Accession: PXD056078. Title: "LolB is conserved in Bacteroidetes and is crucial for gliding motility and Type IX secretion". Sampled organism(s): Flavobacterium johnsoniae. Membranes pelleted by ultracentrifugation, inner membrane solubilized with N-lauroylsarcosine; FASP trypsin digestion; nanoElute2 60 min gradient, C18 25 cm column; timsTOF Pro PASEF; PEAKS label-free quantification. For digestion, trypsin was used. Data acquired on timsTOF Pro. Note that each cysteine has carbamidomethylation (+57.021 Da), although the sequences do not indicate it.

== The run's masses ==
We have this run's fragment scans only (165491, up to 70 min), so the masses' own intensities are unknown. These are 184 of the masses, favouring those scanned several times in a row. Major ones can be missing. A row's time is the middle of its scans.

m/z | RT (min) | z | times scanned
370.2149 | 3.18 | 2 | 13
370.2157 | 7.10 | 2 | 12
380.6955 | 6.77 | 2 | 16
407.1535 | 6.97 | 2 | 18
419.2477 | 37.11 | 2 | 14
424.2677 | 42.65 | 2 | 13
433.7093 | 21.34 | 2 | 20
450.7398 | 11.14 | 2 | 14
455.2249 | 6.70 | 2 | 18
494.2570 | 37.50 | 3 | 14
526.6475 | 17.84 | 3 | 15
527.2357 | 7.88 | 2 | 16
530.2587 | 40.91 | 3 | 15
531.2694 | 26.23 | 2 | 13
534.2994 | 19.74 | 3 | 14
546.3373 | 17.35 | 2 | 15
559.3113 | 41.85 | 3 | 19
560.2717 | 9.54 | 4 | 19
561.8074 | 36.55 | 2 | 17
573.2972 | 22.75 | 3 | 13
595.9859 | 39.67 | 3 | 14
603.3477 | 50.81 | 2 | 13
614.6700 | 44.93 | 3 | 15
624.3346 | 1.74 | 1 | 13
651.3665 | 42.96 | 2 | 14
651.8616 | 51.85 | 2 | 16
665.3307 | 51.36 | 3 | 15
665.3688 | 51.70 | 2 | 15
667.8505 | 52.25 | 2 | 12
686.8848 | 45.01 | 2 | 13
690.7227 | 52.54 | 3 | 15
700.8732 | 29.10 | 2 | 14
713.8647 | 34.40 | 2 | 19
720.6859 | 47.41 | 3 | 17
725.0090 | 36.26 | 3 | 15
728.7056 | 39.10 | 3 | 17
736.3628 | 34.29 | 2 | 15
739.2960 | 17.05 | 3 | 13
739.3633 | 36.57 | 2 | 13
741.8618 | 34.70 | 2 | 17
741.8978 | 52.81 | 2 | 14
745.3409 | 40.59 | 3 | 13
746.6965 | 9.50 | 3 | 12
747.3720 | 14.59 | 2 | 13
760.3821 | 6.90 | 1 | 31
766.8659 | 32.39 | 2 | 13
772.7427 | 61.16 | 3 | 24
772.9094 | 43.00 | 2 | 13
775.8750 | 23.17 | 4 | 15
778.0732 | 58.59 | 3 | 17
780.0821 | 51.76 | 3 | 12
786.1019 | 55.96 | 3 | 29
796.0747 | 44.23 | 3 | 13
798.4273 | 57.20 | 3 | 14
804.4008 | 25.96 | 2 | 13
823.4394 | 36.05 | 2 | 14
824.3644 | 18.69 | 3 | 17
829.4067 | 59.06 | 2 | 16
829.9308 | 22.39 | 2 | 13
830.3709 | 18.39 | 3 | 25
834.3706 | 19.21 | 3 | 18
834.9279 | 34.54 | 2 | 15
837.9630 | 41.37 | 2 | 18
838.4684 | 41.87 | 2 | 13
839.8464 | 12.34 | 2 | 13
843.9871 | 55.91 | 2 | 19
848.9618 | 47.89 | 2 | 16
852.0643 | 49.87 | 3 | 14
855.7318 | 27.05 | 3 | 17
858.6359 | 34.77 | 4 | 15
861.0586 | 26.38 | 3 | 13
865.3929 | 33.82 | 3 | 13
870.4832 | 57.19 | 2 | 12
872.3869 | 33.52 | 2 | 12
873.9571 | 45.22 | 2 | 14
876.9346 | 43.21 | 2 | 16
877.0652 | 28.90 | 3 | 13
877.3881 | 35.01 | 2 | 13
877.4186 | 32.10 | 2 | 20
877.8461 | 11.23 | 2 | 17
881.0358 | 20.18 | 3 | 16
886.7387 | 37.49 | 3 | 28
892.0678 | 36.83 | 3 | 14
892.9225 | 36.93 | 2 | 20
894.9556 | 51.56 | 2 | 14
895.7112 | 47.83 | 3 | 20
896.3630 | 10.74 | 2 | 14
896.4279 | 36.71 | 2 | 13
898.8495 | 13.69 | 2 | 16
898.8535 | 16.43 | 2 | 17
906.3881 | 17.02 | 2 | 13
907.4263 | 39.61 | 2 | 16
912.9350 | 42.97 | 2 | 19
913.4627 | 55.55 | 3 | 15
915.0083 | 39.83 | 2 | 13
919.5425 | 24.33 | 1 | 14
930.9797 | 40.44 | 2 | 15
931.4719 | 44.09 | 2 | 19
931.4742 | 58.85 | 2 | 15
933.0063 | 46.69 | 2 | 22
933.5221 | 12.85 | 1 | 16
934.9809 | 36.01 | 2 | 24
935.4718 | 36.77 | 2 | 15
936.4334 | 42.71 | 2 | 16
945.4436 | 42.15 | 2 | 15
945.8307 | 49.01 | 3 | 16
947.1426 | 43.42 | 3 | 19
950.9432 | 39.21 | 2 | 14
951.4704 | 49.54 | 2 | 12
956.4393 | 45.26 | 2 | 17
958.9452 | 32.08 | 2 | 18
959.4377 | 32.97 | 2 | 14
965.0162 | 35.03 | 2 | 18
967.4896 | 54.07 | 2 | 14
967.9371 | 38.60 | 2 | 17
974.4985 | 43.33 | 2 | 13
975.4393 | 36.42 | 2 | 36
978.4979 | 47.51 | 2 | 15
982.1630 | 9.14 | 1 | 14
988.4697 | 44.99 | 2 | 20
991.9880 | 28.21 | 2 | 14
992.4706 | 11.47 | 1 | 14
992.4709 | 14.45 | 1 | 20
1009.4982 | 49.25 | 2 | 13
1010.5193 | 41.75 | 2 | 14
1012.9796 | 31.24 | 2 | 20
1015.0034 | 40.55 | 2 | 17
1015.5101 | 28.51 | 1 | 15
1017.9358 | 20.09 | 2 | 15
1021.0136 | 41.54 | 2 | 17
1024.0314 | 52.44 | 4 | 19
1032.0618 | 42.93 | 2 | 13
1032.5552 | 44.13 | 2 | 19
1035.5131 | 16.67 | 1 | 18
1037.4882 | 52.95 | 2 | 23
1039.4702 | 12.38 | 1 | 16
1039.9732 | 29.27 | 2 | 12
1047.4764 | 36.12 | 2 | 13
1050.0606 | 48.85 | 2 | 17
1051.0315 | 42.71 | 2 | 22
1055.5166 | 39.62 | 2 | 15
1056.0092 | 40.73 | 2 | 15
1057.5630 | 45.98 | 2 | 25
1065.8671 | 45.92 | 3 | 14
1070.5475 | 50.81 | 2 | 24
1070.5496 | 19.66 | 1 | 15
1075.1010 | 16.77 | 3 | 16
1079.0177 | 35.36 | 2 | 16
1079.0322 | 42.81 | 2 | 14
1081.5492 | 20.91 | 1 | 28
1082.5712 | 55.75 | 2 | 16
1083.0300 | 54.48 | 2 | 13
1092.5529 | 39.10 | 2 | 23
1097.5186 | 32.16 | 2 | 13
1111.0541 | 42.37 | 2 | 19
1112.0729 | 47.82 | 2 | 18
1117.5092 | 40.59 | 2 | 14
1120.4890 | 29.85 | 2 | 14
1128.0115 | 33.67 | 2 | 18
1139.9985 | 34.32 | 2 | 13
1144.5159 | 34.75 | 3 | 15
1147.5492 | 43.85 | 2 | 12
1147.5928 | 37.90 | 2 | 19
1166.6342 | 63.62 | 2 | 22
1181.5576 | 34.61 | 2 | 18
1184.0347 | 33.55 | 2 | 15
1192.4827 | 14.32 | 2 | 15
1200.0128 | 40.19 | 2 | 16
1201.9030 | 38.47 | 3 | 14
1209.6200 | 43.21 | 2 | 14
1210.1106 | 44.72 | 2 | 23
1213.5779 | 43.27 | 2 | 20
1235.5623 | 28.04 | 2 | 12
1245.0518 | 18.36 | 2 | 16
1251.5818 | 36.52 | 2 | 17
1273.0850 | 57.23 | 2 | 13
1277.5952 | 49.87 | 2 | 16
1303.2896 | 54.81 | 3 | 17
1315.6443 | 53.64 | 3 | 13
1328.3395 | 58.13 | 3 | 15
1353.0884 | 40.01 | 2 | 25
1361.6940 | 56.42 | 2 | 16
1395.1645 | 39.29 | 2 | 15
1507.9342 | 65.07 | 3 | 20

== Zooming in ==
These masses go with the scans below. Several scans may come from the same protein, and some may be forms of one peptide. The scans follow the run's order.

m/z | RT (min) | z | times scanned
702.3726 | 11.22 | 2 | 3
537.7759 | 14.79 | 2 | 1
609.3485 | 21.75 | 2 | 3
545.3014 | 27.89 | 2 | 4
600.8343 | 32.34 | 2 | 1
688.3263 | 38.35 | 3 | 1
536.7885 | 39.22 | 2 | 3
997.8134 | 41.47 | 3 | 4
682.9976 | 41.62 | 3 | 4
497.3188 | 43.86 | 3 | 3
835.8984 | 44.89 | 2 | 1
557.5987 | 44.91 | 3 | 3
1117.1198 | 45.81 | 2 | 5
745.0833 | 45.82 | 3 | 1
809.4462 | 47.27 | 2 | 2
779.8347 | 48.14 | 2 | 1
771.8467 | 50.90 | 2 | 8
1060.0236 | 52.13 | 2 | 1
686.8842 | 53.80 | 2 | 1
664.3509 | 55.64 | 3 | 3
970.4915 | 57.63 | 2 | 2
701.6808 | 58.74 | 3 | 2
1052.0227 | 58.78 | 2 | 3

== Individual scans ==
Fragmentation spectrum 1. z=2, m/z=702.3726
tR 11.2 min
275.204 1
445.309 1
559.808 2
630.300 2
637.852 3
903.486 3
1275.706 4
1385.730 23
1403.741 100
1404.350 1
First choice: EGVSKEEAEGLKK
ID confidence: fairly confident, 90%
Peak identities:
  275.204 y2
  445.309 y4
  903.486 y8
  559.808 y10^2+
  637.852 y12^2+
  630.300 b6
  1403.741 precursor

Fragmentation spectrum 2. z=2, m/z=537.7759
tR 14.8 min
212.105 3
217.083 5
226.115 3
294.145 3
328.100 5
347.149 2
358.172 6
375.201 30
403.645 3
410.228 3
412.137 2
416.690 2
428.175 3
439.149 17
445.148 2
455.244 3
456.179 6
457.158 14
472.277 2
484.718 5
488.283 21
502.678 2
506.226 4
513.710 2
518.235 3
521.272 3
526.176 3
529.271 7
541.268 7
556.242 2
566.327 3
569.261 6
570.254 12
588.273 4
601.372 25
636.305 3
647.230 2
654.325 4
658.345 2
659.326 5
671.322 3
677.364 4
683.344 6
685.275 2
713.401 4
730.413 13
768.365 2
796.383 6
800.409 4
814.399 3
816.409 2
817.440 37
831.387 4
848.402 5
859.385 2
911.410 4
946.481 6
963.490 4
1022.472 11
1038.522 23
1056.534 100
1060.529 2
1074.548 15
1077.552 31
First choice: QESELINNK
ID confidence: confident, 99%
Peak identities:
  375.201 y3
  488.283 y4
  601.372 y5
  730.413 y6
  817.440 y7
  946.481 y8
  814.399 b7
  358.172 y3-NH3
  800.409 y7-NH3
  456.179 b4-H2O
  457.158 b4-NH3
  569.261 b5-H2O
  796.383 b7-H2O
  911.410 b8-NH3
  529.271 precursor-NH3^2+
  1074.548 precursor

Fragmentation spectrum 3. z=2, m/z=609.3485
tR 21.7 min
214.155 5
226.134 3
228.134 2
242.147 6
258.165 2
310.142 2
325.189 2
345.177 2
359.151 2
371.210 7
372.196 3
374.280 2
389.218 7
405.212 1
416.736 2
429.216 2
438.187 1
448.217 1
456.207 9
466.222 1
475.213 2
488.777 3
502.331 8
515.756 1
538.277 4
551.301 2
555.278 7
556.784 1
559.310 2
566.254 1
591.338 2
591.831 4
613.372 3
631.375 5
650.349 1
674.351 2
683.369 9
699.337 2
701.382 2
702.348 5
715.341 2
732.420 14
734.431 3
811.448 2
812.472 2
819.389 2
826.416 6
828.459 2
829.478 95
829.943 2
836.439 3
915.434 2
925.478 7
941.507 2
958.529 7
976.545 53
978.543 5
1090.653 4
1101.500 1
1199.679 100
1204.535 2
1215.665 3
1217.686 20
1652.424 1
First choice: QIFPTEQVKK
ID confidence: confident, 99%
Peak identities:
  374.280 y3
  502.331 y4
  631.375 y5
  732.420 y6
  829.478 y7
  976.545 y8
  488.777 y8^2+
  242.147 b2
  389.218 b3
  613.372 y5-H2O
  958.529 y8-H2O
  371.210 b3-H2O
  372.196 b3-NH3
  699.337 b6-NH3
  826.416 b7-H2O
  925.478 b8-H2O
  214.155 a2
  1217.686 precursor
  228.134 QV internal
  456.207 PTEQ internal
  555.278 PTEQV internal
  683.369 PTEQVK internal

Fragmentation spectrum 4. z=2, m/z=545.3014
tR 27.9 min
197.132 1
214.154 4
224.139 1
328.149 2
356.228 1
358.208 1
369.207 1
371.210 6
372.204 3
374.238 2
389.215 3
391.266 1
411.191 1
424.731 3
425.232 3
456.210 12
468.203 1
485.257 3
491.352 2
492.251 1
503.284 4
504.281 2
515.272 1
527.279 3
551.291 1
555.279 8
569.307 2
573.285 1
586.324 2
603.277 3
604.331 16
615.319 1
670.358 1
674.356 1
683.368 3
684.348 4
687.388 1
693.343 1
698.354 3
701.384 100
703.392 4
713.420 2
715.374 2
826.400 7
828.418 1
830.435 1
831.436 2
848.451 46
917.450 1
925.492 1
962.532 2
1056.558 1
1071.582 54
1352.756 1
Compared with scan 3, the neutral mass is about 128.09 Da lighter. The peaks in common include scan 3's b3. Moved by the same mass: that scan's y4 to 374.238 (y3 here), y5 to 503.284 (y4 here), y6 to 604.331 (y5 here), y7 to 701.384 (y6 here), y8 to 848.451 (y7 here).
First choice: QIFPTEQVK
ID confidence: confident, 99%
Peak identities:
  374.238 y3
  503.284 y4
  604.331 y5
  701.384 y6
  848.451 y7
  424.731 y7^2+
  389.215 b3
  356.228 y3-H2O
  586.324 y5-H2O
  683.368 y6-H2O
  830.435 y7-H2O
  831.436 y7-NH3
  224.139 b2-H2O
  371.210 b3-H2O
  569.307 b5-H2O
  698.354 b6-H2O
  214.154 a2
  328.149 PTE internal
  456.210 PTEQ internal
  555.279 PTEQV internal

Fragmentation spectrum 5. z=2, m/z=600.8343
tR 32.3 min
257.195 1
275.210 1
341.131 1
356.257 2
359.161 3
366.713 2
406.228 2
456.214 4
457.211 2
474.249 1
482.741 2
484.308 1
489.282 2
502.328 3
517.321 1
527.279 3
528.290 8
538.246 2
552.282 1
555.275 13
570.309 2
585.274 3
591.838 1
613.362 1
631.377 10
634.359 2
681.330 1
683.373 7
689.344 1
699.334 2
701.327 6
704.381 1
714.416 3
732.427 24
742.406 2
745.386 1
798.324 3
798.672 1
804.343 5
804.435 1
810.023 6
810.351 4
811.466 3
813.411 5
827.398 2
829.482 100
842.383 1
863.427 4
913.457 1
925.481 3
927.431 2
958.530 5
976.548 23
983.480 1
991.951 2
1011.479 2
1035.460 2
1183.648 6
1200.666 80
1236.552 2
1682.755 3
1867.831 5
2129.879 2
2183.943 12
Compared with scan 3, the neutral mass is about 17.03 Da lighter. Shared peaks include scan 3's y4, y5, y6, y7 and y8.
First choice: (-17.03)-QIFPTEQVKK
ID confidence: confident, 99%
Peak identities:
  275.210 y2
  502.328 y4
  631.377 y5
  732.427 y6
  366.713 y6^2+
  829.482 y7
  976.548 y8
  699.334 b6
  827.398 b7
  613.362 y5-H2O
  714.416 y6-H2O
  811.466 y7-H2O
  958.530 y8-H2O
  552.282 b5-H2O
  681.330 b6-H2O
  810.351 b7-NH3
  591.838 precursor-H2O^2+
  1200.666 precursor
  555.275 PTEQV internal
  683.373 PTEQVK internal

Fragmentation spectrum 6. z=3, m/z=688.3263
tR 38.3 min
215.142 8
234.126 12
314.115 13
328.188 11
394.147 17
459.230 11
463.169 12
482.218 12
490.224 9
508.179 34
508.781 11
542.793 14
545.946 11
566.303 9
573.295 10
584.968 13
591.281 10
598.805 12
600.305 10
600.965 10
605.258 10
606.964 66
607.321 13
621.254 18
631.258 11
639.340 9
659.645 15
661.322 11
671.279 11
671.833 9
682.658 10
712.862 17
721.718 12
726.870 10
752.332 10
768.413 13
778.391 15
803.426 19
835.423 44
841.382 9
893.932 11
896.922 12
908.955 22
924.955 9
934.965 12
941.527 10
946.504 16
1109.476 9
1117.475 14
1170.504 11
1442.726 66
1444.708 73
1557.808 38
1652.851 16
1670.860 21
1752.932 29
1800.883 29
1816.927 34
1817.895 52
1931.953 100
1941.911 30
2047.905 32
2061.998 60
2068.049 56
First choice: MDFNLTEEHLM(+15.99)IQQAAR
ID confidence: fairly confident, 90%
Peak identities:
  946.504 y8
  1442.726 y12
  778.391 y13^2+
  835.423 y14^2+
  1816.927 y15
  908.955 y15^2+
  1931.953 y16
  394.147 b3
  508.179 b4
  1117.475 b9
  712.862 y12-H2O^2+
  803.426 y14-CH4SO^2+
  682.658 precursor-NH3^3+

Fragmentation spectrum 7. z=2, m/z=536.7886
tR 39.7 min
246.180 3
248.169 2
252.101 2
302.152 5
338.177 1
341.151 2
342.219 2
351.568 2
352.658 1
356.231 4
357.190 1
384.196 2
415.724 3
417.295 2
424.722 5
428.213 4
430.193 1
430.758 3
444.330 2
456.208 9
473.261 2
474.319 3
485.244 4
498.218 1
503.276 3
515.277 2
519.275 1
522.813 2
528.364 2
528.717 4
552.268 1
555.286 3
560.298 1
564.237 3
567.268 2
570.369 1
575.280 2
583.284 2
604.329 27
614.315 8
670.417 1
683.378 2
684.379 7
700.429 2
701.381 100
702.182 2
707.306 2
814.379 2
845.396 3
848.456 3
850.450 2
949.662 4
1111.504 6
Relative to scan 4, this peptide measures about 17.03 Da lighter. Recurring here: scan 4's y4, y5, y6, y7 and y7^2+.
First choice: (-17.03)-QIFPTEQVK
ID confidence: confident, 99%
Peak identities:
  246.180 y2
  503.276 y4
  604.329 y5
  701.381 y6
  848.456 y7
  424.722 y7^2+
  356.231 y3-H2O
  683.378 y6-H2O
  415.724 y7-H2O^2+
  456.208 PTEQ internal

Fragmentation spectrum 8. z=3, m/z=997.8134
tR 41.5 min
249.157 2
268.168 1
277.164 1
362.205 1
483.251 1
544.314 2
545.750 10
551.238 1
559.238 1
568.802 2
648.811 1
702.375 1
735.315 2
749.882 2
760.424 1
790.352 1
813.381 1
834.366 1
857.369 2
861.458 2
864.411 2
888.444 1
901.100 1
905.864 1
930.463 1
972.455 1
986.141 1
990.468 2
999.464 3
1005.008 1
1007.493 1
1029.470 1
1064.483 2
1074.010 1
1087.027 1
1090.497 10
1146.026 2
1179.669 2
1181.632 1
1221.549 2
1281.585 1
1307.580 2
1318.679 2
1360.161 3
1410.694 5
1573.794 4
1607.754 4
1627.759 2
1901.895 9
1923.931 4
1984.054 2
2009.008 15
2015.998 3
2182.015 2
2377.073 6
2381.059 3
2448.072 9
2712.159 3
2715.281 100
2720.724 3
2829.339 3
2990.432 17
First choice: YLPGLASGQIHGAFCLSEPEAGSDATSQK
ID confidence: fairly confident, 90%
Peak identities:
  362.205 y3
  864.411 y9
  1090.497 y11
  545.750 y11^2+
  790.352 y15^2+
  2377.073 y23
  2448.072 y24
  2715.281 y27
  544.314 b5
  702.375 b7
  1901.895 b18
  2182.015 b21-NH3
  249.157 a2
  268.168 LPG internal

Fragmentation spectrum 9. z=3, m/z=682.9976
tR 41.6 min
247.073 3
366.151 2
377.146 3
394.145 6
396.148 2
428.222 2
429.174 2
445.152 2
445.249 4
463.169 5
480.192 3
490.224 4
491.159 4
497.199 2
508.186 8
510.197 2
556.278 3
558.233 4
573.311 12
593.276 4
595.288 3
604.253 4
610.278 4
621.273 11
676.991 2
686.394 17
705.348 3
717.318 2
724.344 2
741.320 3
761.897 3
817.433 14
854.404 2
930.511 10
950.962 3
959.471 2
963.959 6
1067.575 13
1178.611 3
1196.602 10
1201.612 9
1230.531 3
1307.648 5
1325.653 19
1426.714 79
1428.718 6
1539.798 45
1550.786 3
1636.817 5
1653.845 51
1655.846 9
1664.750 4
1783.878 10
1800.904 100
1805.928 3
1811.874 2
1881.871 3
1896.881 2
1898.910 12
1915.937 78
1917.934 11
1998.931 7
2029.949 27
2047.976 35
Relative to scan 6, the neutral mass is about 15.99 Da lighter. Recurring here: that scan's b3 and b4. Moved by the same mass: scan 6's y8 to 930.511, y12 to 1426.714, y15 to 1800.904, y16 to 1915.937.
First choice: MDFNLTEEHLMIQQAAR
ID confidence: confident, 99%
Peak identities:
  445.249 y4
  573.311 y5
  686.394 y6
  817.433 y7
  930.511 y8
  1067.575 y9
  1196.602 y10
  1325.653 y11
  1426.714 y12
  1539.798 y13
  1653.845 y14
  1800.904 y15
  1915.937 y16
  247.073 b2
  394.145 b3
  508.186 b4
  621.273 b5
  1230.531 b10
  428.222 y4-NH3
  556.278 y5-NH3
  1178.611 y10-H2O
  1307.648 y11-H2O
  705.348 y12-NH3^2+
  761.897 y13-NH3^2+
  1636.817 y14-NH3
  1783.878 y15-NH3
  1898.910 y16-NH3
  491.159 b4-NH3
  604.253 b5-NH3
  366.151 a3
  480.192 a4
  593.276 a5
  676.991 precursor-H2O^3+
  377.146 DFN internal
  396.148 EEH internal
  497.199 TEEH internal

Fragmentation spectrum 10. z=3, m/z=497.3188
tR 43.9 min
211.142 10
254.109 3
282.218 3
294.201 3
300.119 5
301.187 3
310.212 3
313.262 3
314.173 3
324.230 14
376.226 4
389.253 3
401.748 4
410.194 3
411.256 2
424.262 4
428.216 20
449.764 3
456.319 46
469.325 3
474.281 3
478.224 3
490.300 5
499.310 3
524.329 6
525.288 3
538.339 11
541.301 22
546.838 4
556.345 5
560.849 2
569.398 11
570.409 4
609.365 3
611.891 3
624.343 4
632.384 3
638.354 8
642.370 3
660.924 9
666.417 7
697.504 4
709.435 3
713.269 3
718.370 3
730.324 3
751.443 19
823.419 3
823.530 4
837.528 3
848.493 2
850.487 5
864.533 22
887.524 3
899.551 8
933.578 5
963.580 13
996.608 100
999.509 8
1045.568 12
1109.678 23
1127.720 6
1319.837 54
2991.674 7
First choice: GIPLIPSDKLPIVK
ID confidence: confident, 99%
Peak identities:
  456.319 y4
  569.398 y5
  697.504 y6
  899.551 y8
  996.608 y9
  1109.678 y10
  611.891 y11^2+
  1319.837 y12
  490.300 y9-NH3^2+
  546.838 y10-NH3^2+
  211.142 IP internal
  300.119 PSD internal
  310.212 PIV internal
  324.230 IPL internal
  428.216 PSDK internal
  541.301 PSDKL internal
  638.354 PSDKLP internal

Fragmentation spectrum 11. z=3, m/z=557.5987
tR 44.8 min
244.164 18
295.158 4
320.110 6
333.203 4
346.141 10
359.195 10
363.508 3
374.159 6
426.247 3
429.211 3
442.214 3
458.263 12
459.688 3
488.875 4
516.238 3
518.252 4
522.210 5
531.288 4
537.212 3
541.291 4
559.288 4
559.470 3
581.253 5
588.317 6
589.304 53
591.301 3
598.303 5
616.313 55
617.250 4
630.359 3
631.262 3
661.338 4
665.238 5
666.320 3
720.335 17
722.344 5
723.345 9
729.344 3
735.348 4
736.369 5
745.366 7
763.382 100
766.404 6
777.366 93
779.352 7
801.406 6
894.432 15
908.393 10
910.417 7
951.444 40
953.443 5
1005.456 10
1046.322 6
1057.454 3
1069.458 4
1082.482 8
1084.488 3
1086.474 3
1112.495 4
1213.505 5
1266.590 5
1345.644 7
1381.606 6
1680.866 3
First choice: KMGELGFMGMMVDPK
ID confidence: confident, 99%
Peak identities:
  244.164 y2
  359.195 y3
  458.263 y4
  589.304 y5
  295.158 y5^2+
  720.335 y6
  777.366 y7
  908.393 y8
  1112.495 y10
  559.288 b5
  616.313 b6
  763.382 b7
  894.432 b8
  951.444 b9
  1082.482 b10
  1213.505 b11
  541.291 b5-H2O
  598.303 b6-H2O
  745.366 b7-H2O
  588.317 a6
  320.110 MGM internal
  346.141 MVD internal

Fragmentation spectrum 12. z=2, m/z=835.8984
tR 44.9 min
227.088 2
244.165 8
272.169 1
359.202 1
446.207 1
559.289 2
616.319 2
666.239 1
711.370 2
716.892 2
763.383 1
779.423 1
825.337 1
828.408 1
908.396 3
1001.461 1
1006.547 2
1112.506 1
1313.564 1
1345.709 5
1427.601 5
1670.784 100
Same neutral mass as scan 11, at another charge and at about the same time. Shared peaks include scan 11's b5, b6, b7, y2, y8 and y10.
First choice: KMGELGFMGMMVDPK
ID confidence: fairly confident, 90%
Peak identities:
  244.165 y2
  908.396 y8
  1112.506 y10
  446.207 b4
  559.289 b5
  616.319 b6
  763.383 b7
  1427.601 b13
  1670.784 precursor

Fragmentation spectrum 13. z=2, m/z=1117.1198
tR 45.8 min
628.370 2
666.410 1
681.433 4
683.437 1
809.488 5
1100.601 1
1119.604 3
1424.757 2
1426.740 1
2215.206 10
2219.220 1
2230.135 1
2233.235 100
First choice: QGVIGLIQPGLQGEQSPGLSVR
ID confidence: tentative, 60%
Peak identities:
  628.370 y6
  1424.757 y14
  681.433 b7
  809.488 b8
  2233.235 precursor

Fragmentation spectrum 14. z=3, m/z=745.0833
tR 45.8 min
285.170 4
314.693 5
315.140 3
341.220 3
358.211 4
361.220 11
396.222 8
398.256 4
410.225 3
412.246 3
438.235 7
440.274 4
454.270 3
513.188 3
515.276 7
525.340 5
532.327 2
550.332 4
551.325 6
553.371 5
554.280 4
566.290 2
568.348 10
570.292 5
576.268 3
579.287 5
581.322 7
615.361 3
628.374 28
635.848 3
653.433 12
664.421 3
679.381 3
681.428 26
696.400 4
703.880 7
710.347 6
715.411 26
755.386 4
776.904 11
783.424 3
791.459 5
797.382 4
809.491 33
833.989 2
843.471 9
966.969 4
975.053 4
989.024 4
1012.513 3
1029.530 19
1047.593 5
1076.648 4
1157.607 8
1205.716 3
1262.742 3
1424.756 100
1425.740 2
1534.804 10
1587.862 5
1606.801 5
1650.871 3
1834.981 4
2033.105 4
First choice: QGVIGLIQPGLQGEQSPGLSVR
ID confidence: confident, 99%
Peak identities:
  361.220 y3
  628.374 y6
  314.693 y6^2+
  715.411 y7
  358.211 y7^2+
  843.471 y8
  1029.530 y10
  515.276 y10^2+
  1157.607 y11
  635.848 y12^2+
  1424.756 y14
  776.904 y15^2+
  975.053 y19^2+
  568.348 b6
  681.428 b7
  809.491 b8
  1076.648 b11
  1012.513 y10-NH3
  570.292 y11-H2O^2+
  703.880 y14-H2O^2+
  1534.804 y15-H2O
  438.235 b5-NH3
  550.332 b6-H2O
  551.325 b6-NH3
  1587.862 b16-H2O
  653.433 a7
  454.270 PGLSV internal

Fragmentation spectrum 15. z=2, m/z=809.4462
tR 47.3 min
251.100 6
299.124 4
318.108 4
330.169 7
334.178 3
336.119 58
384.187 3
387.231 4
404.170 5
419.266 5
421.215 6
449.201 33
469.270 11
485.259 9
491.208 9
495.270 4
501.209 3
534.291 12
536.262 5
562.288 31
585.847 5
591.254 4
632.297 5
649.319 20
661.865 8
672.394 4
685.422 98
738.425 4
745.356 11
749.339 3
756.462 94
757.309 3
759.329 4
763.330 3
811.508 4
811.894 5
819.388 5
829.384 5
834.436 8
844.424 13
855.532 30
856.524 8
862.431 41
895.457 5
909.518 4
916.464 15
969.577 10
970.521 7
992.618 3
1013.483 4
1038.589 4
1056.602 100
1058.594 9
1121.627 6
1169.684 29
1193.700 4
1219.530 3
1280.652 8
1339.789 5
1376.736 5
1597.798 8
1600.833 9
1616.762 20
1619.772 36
First choice: DYGLLSNVAPSQIIK
ID confidence: confident, 99%
Peak identities:
  685.422 y6
  756.462 y7
  855.532 y8
  969.577 y9
  1056.602 y10
  1169.684 y11
  1339.789 y13
  336.119 b3
  449.201 b4
  562.288 b5
  649.319 b6
  862.431 b8
  419.266 y8-H2O^2+
  1038.589 y10-H2O
  318.108 b3-H2O
  745.356 b7-H2O
  844.424 b8-H2O
  1013.483 b10-NH3
  251.100 a2
  534.291 a5
  834.436 a8
  334.178 YGL internal
  384.187 APSQ internal

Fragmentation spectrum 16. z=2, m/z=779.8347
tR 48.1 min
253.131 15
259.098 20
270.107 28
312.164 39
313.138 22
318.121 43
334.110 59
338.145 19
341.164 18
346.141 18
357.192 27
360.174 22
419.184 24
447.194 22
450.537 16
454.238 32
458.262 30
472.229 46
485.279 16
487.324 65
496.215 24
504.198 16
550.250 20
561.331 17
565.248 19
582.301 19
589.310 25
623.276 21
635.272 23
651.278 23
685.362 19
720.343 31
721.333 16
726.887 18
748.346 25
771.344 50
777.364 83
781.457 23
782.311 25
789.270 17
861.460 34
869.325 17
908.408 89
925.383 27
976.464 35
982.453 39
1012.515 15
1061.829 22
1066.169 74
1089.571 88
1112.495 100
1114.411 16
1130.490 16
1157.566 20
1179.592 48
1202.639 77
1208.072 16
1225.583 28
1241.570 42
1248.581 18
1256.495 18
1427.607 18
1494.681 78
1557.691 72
Compared with scan 11, the neutral mass is about 112.12 Da lighter. Shared peaks include scan 11's y4, y5, y6, y7, y8 and y10. Shifted by that mass: that scan's b7 to 651.278 (b6 here), b8 to 782.311 (b7 here).
First choice: M(+15.99)GELGFMGMMVDPK
ID confidence: fairly confident, 90%
Peak identities:
  458.262 y4
  589.310 y5
  720.343 y6
  777.364 y7
  908.408 y8
  1112.495 y10
  1225.583 y11
  334.110 b3
  447.194 b4
  651.278 b6
  782.311 b7
  270.107 b3-CH4SO
  346.141 MVD internal

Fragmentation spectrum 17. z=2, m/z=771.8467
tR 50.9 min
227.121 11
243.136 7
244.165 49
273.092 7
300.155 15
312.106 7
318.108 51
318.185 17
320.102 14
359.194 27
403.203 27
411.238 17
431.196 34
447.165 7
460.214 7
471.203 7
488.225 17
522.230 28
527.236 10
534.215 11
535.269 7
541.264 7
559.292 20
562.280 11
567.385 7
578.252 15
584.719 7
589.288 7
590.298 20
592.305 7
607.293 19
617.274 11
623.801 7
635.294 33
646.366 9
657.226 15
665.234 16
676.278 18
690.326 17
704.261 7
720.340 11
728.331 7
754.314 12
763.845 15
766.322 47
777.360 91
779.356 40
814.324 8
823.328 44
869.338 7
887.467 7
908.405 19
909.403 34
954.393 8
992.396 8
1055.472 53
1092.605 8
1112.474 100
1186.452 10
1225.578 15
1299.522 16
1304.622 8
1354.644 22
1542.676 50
Compared with scan 16, the neutral mass is about 15.98 Da lighter. The peaks in common include scan 16's y6, y7, y8, y10 and y11. Shifted by that mass: that scan's b6 to 635.294, b7 to 766.322.
First choice: MGELGFMGMMVDPK
ID confidence: confident, 99%
Peak identities:
  244.165 y2
  359.194 y3
  720.340 y6
  777.360 y7
  908.405 y8
  1055.472 y9
  1112.474 y10
  1225.578 y11
  1354.644 y12
  318.108 b3
  431.196 b4
  488.225 b5
  635.294 b6
  766.322 b7
  954.393 b9
  1299.522 b12
  617.274 b6-H2O
  403.203 a4
  607.293 a6
  1542.676 precursor
  243.136 EL internal
  300.155 GEL internal

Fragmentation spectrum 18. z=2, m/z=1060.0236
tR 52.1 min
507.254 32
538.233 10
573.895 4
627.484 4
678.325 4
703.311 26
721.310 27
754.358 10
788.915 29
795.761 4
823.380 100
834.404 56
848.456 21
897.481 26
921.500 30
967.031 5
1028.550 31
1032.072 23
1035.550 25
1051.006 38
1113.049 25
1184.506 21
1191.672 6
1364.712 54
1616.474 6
First choice: YGGSGLDAISYVIAM(+15.99)EEISK
ID confidence: tentative, 60%
Peak identities:
  823.380 y7
  1035.550 y9
  721.310 b8
  834.404 b9
  703.311 b8-H2O
  1051.006 precursor-H2O^2+

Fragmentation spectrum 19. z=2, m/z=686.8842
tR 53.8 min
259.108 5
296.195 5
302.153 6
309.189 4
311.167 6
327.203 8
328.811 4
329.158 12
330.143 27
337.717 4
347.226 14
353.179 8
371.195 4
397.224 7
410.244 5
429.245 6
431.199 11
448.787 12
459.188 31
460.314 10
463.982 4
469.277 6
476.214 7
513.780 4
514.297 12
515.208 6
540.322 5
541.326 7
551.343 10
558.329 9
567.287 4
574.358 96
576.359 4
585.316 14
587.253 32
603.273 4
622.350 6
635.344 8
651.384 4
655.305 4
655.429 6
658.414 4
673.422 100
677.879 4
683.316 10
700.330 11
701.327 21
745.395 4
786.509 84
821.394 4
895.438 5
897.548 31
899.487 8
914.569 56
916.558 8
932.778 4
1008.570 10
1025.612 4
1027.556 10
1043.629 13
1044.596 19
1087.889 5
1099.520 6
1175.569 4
First choice: (-17.03)-QFAEQLVNLTVK
ID confidence: fairly confident, 90%
Peak identities:
  347.226 y3
  460.314 y4
  574.358 y5
  673.422 y6
  786.509 y7
  914.569 y8
  259.108 b2
  330.143 b3
  459.188 b4
  587.253 b5
  700.330 b6
  897.548 y8-NH3
  448.787 y8-H2O^2+
  1025.612 y9-H2O
  622.350 y11-H2O^2+
  895.438 b8-H2O
  302.153 a3
  677.879 precursor-H2O^2+
  327.203 LVN internal
  371.195 EQL internal
  476.214 FAEQ internal

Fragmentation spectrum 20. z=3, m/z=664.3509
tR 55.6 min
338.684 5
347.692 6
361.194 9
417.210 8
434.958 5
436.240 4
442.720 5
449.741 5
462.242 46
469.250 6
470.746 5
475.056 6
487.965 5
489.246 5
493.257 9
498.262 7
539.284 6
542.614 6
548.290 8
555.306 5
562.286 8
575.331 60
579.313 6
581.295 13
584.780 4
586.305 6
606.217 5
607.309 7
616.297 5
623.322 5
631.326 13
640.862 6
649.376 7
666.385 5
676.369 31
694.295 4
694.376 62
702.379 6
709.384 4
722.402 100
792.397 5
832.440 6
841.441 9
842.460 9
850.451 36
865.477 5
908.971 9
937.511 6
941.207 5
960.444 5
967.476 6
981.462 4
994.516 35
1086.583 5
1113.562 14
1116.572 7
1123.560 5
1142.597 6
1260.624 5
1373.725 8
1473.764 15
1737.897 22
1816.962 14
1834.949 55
First choice: GVPPPTTSLFGSQFLTWR
ID confidence: confident, 99%
Peak identities:
  361.194 y2
  462.242 y3
  575.331 y4
  722.402 y5
  469.250 y7^2+
  994.516 y8
  1737.897 y15
  1834.949 y16
  850.451 b9
  1816.962 b17
  489.246 y8-NH3^2+
  562.286 y9-H2O^2+
  908.971 y16-H2O^2+
  832.440 b9-H2O
  1123.560 b12-H2O
  548.290 FLTW internal
  581.295 PPPTTS internal

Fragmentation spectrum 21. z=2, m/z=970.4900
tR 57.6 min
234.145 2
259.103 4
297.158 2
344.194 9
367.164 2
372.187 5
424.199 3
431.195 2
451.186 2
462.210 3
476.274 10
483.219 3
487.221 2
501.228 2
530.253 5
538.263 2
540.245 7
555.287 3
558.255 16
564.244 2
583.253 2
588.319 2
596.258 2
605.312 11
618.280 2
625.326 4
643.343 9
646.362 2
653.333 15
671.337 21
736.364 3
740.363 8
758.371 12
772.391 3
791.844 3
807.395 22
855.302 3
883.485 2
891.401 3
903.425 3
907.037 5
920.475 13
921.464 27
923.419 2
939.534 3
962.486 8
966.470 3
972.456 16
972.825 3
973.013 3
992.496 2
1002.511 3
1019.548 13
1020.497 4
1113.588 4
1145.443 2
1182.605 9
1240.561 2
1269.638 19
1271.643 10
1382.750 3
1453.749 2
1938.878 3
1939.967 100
First choice: GGSGLDAISYVIAMEEISK
ID confidence: confident, 99%
Peak identities:
  234.145 y2
  476.274 y4
  605.312 y5
  736.364 y6
  807.395 y7
  920.475 y8
  1019.548 y9
  1182.605 y10
  1269.638 y11
  1382.750 y12
  1453.749 y13
  259.103 b4
  372.187 b5
  487.221 b6
  558.255 b7
  671.337 b8
  758.371 b9
  1020.497 b11
  1002.511 y9-NH3
  540.245 b7-H2O
  653.333 b8-H2O
  740.363 b9-H2O
  903.425 b10-H2O
  344.194 a5
  643.343 a8
  1939.967 precursor

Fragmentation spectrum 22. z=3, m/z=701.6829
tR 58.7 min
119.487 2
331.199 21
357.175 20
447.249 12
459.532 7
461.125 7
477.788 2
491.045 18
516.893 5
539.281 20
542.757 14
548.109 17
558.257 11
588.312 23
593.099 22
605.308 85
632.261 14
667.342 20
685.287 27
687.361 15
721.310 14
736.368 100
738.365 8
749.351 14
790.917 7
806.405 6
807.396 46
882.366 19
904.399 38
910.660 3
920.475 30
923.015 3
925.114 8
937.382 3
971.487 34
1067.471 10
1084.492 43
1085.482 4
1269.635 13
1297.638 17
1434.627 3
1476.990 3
Against scan 21, the neutral mass is about 163.06 Da heavier. Shared peaks include that scan's y5, y6, y7, y8 and y11. Shifted by that mass: scan 21's b7 to 721.310 (b8 here).
First choice: YGGSGLDAISYVIAMEEISK
ID confidence: fairly confident, 90%
Peak identities:
  605.308 y5
  736.368 y6
  807.396 y7
  920.475 y8
  1269.635 y11
  721.310 b8
  1084.492 b11
  632.261 b7-H2O
  357.175 GLDA internal

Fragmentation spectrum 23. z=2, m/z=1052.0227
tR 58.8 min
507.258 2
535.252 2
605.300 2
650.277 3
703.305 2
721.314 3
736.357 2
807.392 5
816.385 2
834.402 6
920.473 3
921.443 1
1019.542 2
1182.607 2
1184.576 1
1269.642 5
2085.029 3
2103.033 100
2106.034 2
Same neutral mass as scan 22, in a different charge state and at about the same time. Shared peaks include that scan's b8, y6, y7, y8 and y11.
First choice: YGGSGLDAISYVIAMEEISK
ID confidence: fairly confident, 90%
Peak identities:
  736.357 y6
  807.392 y7
  920.473 y8
  1019.542 y9
  1182.607 y10
  1269.642 y11
  535.252 b6
  650.277 b7
  721.314 b8
  834.402 b9
  921.443 b10
  703.305 b8-H2O
  816.385 b9-H2O
  507.258 a6
  2103.033 precursor

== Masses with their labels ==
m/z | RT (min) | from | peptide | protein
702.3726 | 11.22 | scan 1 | EGVSKEEAEGLKK | rplL
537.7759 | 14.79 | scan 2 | QESELINNK | Type 2A encapsulin shell protein SrpI-like domain-containing protein (A0A1M5IPY1)
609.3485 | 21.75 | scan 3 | QIFPTEQVKK | Cyclohex-1-ene-1-carbonyl-CoA dehydrogenase (A0A1M5LF86)
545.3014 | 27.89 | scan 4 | QIFPTEQVK | Cyclohex-1-ene-1-carbonyl-CoA dehydrogenase (A0A1M5LF86)
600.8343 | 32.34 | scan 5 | (-17.03)-QIFPTEQVKK | Cyclohex-1-ene-1-carbonyl-CoA dehydrogenase (A0A1M5LF86)
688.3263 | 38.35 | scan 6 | MDFNLTEEHLM(+15.99)IQQAAR | Cyclohex-1-ene-1-carbonyl-CoA dehydrogenase (A0A1M5LF86)
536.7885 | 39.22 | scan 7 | (-17.03)-QIFPTEQVK | Cyclohex-1-ene-1-carbonyl-CoA dehydrogenase (A0A1M5LF86)
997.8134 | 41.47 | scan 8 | YLPGLASGQIHGAFCLSEPEAGSDATSQK | Cyclohex-1-ene-1-carbonyl-CoA dehydrogenase (A0A1M5LF86)
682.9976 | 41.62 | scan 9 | MDFNLTEEHLMIQQAAR | Cyclohex-1-ene-1-carbonyl-CoA dehydrogenase (A0A1M5LF86)
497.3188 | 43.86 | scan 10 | GIPLIPSDKLPIVK | Type 2A encapsulin shell protein SrpI-like domain-containing protein (A0A1M5IPY1)
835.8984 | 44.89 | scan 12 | KMGELGFMGMMVDPK | Cyclohex-1-ene-1-carbonyl-CoA dehydrogenase (A0A1M5LF86)
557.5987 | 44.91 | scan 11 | KMGELGFMGMMVDPK | Cyclohex-1-ene-1-carbonyl-CoA dehydrogenase (A0A1M5LF86)
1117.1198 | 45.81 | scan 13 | QGVIGLIQPGLQGEQSPGLSVR (uncertain) | Type 2A encapsulin shell protein SrpI-like domain-containing protein (A0A1M5IPY1), if the peptide is right
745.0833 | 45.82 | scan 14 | QGVIGLIQPGLQGEQSPGLSVR | Type 2A encapsulin shell protein SrpI-like domain-containing protein (A0A1M5IPY1)
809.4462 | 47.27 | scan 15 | DYGLLSNVAPSQIIK | Type 2A encapsulin shell protein SrpI-like domain-containing protein (A0A1M5IPY1)
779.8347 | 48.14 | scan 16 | M(+15.99)GELGFMGMMVDPK | Cyclohex-1-ene-1-carbonyl-CoA dehydrogenase (A0A1M5LF86)
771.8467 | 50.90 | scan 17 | MGELGFMGMMVDPK | Cyclohex-1-ene-1-carbonyl-CoA dehydrogenase (A0A1M5LF86)
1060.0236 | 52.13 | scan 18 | YGGSGLDAISYVIAM(+15.99)EEISK (uncertain) | Cyclohex-1-ene-1-carbonyl-CoA dehydrogenase (A0A1M5LF86), if the peptide is right
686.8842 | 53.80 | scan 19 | (-17.03)-QFAEQLVNLTVK | rplL
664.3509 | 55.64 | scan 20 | GVPPPTTSLFGSQFLTWR | Type 2A encapsulin shell protein SrpI-like domain-containing protein (A0A1M5IPY1)
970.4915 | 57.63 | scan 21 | GGSGLDAISYVIAMEEISK | Cyclohex-1-ene-1-carbonyl-CoA dehydrogenase (A0A1M5LF86)
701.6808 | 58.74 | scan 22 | YGGSGLDAISYVIAMEEISK | Cyclohex-1-ene-1-carbonyl-CoA dehydrogenase (A0A1M5LF86)
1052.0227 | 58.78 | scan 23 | YGGSGLDAISYVIAMEEISK | Cyclohex-1-ene-1-carbonyl-CoA dehydrogenase (A0A1M5LF86)

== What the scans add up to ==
- Scans 1 and 19: 2 peptides of Large ribosomal subunit protein bL12 (rplL, A5FIJ2). These scans cover residues 6-17 and 99-111 of its 123 residues.
- Scans 2, 10, 14, 15 and 20: 5 peptides of Type 2A encapsulin shell protein SrpI-like domain-containing protein (SAMN05444388_102184, A0A1M5IPY1). These scans cover residues 129-152, 195-226 and 241-262 of its 306 residues. Scan 13 may belong here too.
- Scans 3, 4, 5, 6, 7, 8, 9, 11, 12, 16, 17, 21, 22 and 23: 8 peptides of Cyclohex-1-ene-1-carbonyl-CoA dehydrogenase (SAMN05444388_103441, A0A1M5LF86). These scans cover residues 1-17, 35-78 and 110-138 of its 380 residues. Scan 18 may belong here too.